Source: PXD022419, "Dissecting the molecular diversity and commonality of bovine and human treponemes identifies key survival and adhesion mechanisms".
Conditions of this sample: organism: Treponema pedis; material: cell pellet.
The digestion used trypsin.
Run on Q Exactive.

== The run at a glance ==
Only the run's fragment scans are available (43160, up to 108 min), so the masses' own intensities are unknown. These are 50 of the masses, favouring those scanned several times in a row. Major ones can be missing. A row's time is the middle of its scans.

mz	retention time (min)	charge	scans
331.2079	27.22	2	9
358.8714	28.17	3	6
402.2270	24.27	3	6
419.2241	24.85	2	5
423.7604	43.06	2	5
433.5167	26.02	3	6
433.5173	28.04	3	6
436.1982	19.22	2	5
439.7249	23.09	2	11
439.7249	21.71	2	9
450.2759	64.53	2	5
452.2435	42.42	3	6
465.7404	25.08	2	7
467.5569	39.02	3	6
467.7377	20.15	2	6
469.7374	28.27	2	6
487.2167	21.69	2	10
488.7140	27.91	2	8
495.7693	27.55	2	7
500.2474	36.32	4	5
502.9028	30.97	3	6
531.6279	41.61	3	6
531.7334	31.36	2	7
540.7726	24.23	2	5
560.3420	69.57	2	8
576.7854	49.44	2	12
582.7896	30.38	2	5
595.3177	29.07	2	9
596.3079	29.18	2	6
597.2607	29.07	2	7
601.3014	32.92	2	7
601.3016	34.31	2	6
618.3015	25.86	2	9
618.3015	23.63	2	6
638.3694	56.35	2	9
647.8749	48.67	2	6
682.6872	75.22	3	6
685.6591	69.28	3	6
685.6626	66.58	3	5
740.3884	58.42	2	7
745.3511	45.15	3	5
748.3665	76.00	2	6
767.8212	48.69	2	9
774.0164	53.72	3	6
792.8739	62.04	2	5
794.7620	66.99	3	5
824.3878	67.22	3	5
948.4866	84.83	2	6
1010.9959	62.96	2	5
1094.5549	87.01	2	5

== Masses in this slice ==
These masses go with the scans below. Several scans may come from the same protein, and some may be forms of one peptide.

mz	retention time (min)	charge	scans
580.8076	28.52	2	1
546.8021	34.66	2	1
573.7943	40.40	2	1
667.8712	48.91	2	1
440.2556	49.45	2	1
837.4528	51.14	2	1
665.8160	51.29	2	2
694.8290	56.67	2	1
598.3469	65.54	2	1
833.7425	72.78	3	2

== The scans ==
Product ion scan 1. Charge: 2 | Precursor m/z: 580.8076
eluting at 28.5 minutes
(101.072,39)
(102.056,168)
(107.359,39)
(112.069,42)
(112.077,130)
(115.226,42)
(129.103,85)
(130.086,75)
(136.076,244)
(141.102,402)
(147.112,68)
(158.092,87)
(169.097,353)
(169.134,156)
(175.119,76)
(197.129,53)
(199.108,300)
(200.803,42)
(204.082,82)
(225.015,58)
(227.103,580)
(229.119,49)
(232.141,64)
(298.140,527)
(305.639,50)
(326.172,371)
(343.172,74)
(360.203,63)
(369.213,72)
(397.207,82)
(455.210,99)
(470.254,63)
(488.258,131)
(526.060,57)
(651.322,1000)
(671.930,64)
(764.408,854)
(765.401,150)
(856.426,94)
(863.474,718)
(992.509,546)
Match: APEVIYQQGR (prob. 99%)
Assigned peaks:
Q immonium	101.072
E immonium	102.056
Y immonium	136.076
a2	141.102
y1-NH3	158.092
b2	169.097
y1	175.119
int. PE-CO	199.108
int. PE	227.103
int. EV	229.119
y2	232.141
b3	298.140
int. PEV	326.172
y3-NH3	343.172
y3	360.203
a4	369.213
b4	397.207
y4	488.258
y5	651.322
y6	764.408
y7	863.474
y8	992.509

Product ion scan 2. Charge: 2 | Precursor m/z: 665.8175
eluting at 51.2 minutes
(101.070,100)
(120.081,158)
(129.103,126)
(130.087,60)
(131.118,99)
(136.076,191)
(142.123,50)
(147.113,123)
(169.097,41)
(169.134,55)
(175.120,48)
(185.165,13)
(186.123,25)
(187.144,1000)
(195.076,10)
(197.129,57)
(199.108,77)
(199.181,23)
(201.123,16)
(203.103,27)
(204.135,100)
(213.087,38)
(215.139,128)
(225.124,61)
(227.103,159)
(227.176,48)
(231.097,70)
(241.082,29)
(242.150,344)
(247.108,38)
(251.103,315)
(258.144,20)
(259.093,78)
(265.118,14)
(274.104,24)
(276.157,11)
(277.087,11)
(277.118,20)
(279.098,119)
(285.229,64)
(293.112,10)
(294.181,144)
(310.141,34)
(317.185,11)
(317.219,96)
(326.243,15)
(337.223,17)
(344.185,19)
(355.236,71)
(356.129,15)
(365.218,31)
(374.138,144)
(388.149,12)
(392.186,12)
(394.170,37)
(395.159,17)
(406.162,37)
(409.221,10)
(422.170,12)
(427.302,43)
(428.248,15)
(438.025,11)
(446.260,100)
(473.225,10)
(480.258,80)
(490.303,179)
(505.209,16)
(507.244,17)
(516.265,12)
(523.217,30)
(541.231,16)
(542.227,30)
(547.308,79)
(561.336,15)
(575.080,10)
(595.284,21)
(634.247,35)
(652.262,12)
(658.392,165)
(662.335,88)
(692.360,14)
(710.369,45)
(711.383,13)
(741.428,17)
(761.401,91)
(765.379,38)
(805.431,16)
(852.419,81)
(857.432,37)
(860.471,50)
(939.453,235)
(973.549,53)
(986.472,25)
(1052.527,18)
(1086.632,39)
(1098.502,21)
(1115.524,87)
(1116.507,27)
Match: DYLSSGLDAYAR (prob. 99%)
Assigned peaks:
Y immonium	136.076
y1	175.120
a2	251.103
b2	279.098
b3	392.186
y3	409.221
y4	480.258
y5	595.284
y7	765.379
y8	852.419
y9	939.453
y10	1052.527
Likely co-fragmented peptide: TIEEFYTELGK (2+, m/z 665.34): y1 147.113, y2 204.135, b2 215.139, y3 317.219, b3 344.185, y4 446.260, b4 473.225, y5 547.308, y6 710.369, y9 1115.524

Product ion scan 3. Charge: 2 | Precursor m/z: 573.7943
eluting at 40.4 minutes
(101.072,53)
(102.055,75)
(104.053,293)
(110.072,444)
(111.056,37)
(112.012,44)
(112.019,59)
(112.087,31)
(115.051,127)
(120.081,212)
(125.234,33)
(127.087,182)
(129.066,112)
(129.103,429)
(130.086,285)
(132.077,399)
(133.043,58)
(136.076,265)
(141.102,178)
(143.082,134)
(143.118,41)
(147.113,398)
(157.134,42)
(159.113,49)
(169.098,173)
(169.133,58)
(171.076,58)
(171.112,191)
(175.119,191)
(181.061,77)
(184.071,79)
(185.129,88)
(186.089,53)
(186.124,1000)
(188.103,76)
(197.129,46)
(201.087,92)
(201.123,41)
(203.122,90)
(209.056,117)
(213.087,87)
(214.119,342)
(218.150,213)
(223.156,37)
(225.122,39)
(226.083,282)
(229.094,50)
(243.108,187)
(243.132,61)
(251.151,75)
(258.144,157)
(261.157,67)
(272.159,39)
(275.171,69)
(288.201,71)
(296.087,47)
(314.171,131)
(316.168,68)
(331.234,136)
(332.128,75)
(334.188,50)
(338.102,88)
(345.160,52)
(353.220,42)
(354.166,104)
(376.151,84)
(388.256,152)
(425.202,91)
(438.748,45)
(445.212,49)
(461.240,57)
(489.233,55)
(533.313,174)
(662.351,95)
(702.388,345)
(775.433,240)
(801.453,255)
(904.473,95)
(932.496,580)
Match: NQELEAMLAK (prob. 99%)
Assigned peaks:
Q immonium	101.072
E immonium	102.055
M immonium	104.053
y1-H2O	129.103
y1-NH3	130.086
y1	147.113
y2-NH3	201.123
y2	218.150
b2-NH3	226.083
b2	243.108
int. LEA	314.171
int. AML	316.168
y3	331.234
int. EAM	332.128
int. LEAM	445.212
y5	533.313
y6	662.351
y7	775.433
y8	904.473

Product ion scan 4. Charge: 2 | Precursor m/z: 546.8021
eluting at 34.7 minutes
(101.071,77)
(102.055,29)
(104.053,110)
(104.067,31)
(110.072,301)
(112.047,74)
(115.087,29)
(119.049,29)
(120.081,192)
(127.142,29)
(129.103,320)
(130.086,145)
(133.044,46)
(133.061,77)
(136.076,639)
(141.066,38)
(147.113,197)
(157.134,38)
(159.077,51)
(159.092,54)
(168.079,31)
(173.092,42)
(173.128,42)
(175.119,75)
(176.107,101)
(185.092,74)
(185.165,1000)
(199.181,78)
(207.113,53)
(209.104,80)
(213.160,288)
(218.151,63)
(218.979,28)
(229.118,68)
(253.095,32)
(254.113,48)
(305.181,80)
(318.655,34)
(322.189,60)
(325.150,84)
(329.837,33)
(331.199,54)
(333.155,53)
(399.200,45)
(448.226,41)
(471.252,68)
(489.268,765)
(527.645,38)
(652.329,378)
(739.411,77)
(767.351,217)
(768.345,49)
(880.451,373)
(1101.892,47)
Match: VIIDYPSSAK (prob. 99%)
Assigned peaks:
y1-H2O	129.103
y1-NH3	130.086
Y immonium	136.076
int. SA-H2O	141.066
y1	147.113
int. SA	159.077
int. PS	185.092
a2	185.165
b2	213.160
y2	218.151
int. ID	229.118
y3	305.181
y5-H2O	471.252
y5	489.268
y6	652.329
y7	767.351
y8	880.451

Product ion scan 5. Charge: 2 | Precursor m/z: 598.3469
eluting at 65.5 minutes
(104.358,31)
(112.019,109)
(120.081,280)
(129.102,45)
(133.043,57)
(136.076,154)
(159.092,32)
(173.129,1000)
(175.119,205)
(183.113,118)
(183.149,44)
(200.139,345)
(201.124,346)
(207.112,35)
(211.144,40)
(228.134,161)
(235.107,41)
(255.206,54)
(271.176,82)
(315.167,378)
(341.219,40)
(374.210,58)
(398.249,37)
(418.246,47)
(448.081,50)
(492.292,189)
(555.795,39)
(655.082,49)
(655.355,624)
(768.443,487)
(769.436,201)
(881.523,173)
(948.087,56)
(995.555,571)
Match: SINILYGFLR (prob. 99%)
Assigned peaks:
F immonium	120.081
Y immonium	136.076
a2	173.129
y1	175.119
b2-H2O	183.113
int. IN-CO	200.139
b2	201.124
int. IN	228.134
y2-NH3	271.176
b3	315.167
int. INI	341.219
y3-NH3	418.246
y4	492.292
y5	655.355
y6	768.443
y7	881.523
y8	995.555

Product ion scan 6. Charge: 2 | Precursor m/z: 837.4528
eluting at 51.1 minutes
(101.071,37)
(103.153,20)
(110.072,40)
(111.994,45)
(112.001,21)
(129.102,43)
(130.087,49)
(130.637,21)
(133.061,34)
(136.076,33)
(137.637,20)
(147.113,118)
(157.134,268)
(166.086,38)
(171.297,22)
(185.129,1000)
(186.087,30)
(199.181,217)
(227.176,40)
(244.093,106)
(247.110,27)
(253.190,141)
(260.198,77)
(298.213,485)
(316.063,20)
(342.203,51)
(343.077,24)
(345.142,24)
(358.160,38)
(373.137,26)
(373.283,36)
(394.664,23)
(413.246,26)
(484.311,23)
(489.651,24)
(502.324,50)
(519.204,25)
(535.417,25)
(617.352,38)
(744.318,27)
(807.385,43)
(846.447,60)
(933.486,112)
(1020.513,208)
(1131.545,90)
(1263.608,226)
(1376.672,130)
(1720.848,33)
Match: IALIDQSSTQDELLK (prob. 99%)
Assigned peaks:
Q immonium	101.071
y1-H2O	129.102
y1-NH3	130.087
y1	147.113
a2	157.134
b2	185.129
int. LI-CO	199.181
int. LI	227.176
int. DQ	244.093
y2	260.198
b3	298.213
int. LID	342.203
int. TQD	345.142
int. DEL	358.160
int. QDE	373.137
y3	373.283
y4-H2O	484.311
y4	502.324
y5	617.352
y8	933.486
y9	1020.513
y10-NH3	1131.545
y11	1263.608

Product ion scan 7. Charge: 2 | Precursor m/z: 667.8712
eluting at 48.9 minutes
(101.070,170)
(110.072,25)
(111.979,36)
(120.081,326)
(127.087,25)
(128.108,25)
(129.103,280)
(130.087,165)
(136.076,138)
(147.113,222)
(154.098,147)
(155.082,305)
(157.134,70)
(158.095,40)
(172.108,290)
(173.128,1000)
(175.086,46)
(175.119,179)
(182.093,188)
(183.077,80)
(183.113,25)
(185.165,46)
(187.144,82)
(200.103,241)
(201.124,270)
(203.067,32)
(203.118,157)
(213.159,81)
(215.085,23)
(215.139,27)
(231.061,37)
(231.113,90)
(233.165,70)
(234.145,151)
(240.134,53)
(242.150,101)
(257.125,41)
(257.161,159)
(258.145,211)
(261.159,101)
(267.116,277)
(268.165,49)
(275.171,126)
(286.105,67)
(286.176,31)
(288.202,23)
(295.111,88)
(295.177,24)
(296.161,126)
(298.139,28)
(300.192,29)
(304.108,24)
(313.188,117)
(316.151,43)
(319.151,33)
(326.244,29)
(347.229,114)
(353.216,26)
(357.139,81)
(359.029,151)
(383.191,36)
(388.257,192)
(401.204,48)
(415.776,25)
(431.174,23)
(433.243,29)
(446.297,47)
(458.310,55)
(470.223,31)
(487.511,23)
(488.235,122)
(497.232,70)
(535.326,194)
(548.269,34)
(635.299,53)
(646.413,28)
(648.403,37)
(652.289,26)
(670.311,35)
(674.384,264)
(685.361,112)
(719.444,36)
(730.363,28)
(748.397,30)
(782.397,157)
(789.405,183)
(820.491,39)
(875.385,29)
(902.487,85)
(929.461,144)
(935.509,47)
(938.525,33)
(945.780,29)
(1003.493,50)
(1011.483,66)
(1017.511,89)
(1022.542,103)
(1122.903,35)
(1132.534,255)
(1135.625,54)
Match: QALSDTALFLQK (prob. 99%)
Assigned peaks:
a1	101.070
F immonium	120.081
y1-H2O	129.103
y1-NH3	130.087
y1	147.113
a2	172.108
b2-H2O	182.093
b2-NH3	183.077
b2	200.103
y2-H2O	257.161
y2-NH3	258.145
int. TAL-H2O	268.165
y2	275.171
int. TAL	286.176
b3-H2O	295.177
b3-NH3	296.161
b3	313.188
b4-NH3	383.191
y3	388.257
int. DTAL	401.204
int. TALF	433.243
b5-H2O	497.232
y4	535.326
y5	648.403
b7-NH3	670.311
y6	719.444
b8-H2O	782.397
y7	820.491
b9-H2O	929.461
y8	935.509
y9	1022.542
y10	1135.625
Likely co-fragmented peptide: SLDDLDSEGIIR (2+, m/z 666.84): y1 175.119, b2 201.124, y2 288.202, b3 316.151, b4 431.174, y4 458.310, y6 674.384, y7 789.405, y8 902.487

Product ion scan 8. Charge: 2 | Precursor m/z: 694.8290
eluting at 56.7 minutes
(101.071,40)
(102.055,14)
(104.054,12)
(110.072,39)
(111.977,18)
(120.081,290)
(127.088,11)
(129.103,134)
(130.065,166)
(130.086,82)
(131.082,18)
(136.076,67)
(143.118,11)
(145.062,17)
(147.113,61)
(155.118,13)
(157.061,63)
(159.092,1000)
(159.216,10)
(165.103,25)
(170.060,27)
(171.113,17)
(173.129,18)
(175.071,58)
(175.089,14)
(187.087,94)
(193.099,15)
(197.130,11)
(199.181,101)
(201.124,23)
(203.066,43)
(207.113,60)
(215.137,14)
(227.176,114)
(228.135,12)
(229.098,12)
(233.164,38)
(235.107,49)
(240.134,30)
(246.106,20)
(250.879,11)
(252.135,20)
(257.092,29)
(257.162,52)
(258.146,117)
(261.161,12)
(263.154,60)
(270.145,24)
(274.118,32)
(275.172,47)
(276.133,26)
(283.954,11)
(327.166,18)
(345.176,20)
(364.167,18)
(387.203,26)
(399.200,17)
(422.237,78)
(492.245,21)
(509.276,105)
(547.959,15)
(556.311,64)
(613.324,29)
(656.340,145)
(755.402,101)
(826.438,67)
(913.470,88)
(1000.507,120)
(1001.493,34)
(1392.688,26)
Match: SDWSSAVFSFQK (prob. 99%)
Assigned peaks:
Q immonium	101.071
F immonium	120.081
y1-H2O	129.103
y1-NH3	130.086
int. AV-CO	143.118
y1	147.113
W immonium	159.092
int. AV	171.113
a2	175.071
b2	203.066
int. FS-CO	207.113
int. FS	235.107
int. SSA	246.106
y2-H2O	257.162
y2-NH3	258.146
int. WS	274.118
y2	275.172
int. FQ	276.133
int. SSAV	345.176
y3	422.237
y4-NH3	492.245
y4	509.276
y5	656.340
y6	755.402
y7	826.438
y8	913.470
y9	1000.507

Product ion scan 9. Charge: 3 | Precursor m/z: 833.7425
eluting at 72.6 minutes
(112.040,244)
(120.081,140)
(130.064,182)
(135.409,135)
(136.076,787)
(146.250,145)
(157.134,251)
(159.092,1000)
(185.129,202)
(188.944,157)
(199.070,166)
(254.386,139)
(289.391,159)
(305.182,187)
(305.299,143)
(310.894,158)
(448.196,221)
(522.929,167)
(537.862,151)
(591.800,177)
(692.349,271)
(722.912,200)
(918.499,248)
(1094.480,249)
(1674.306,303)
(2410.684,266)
Match: AIEASSGTSDEALYWLIMANASAK (prob. 60%) / anything else (prob. 40%)
Assigned peaks:
Y immonium	136.076
a2	157.134
W immonium	159.092
b2	185.129
y3	305.182
y7	692.349
y9	918.499

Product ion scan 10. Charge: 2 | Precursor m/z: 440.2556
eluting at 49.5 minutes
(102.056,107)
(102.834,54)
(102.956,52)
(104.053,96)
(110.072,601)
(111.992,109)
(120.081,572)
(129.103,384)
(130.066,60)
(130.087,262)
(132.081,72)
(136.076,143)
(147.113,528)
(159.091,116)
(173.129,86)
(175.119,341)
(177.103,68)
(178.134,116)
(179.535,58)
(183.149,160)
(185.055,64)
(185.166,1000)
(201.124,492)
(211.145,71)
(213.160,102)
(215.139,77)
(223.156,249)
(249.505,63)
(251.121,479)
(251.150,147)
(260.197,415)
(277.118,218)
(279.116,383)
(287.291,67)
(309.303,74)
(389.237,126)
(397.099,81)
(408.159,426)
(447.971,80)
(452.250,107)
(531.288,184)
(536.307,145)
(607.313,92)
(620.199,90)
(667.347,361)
Match: LVMFELK (prob. 99%)
Assigned peaks:
E immonium	102.056
M immonium	104.053
F immonium	120.081
y1-H2O	129.103
y1-NH3	130.087
y1	147.113
a2	185.166
b2	213.160
y2	260.197
y3	389.237
int. MFE	408.159
y4	536.307
y5	667.347

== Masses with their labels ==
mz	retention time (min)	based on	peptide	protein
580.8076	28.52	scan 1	APEVIYQQGR	Uncharacterized protein (S5ZM22)
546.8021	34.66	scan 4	VIIDYPSSAK	Uncharacterized protein (S5ZM22)
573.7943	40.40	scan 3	NQELEAMLAK	Uncharacterized protein (S5ZM22)
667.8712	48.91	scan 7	QALSDTALFLQK	Uncharacterized protein (S5ZM22)
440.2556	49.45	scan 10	LVMFELK	Uncharacterized protein (S5ZM22)
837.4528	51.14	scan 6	IALIDQSSTQDELLK	Uncharacterized protein (S5ZM22)
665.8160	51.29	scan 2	DYLSSGLDAYAR	Uncharacterized protein (S5ZM22)
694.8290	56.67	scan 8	SDWSSAVFSFQK	Uncharacterized protein (S5ZM22)
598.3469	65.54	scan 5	SINILYGFLR	Uncharacterized protein (S5ZM22)
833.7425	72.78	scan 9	AIEASSGTSDEALYWLIMANASAK (uncertain)	Uncharacterized protein (S5ZM22), if the peptide is right

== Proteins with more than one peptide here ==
- Scans 1, 2, 3, 4, 5, 6, 7, 8 and 10: 9 peptides of Uncharacterized protein (TPE_1131, S5ZM22, Treponema pedis). These scans cover residues 24-47, 75-86, 93-102, 113-122, 157-166, 174-188 and 252-268 of its 319 residues. Scan 9 may belong here too.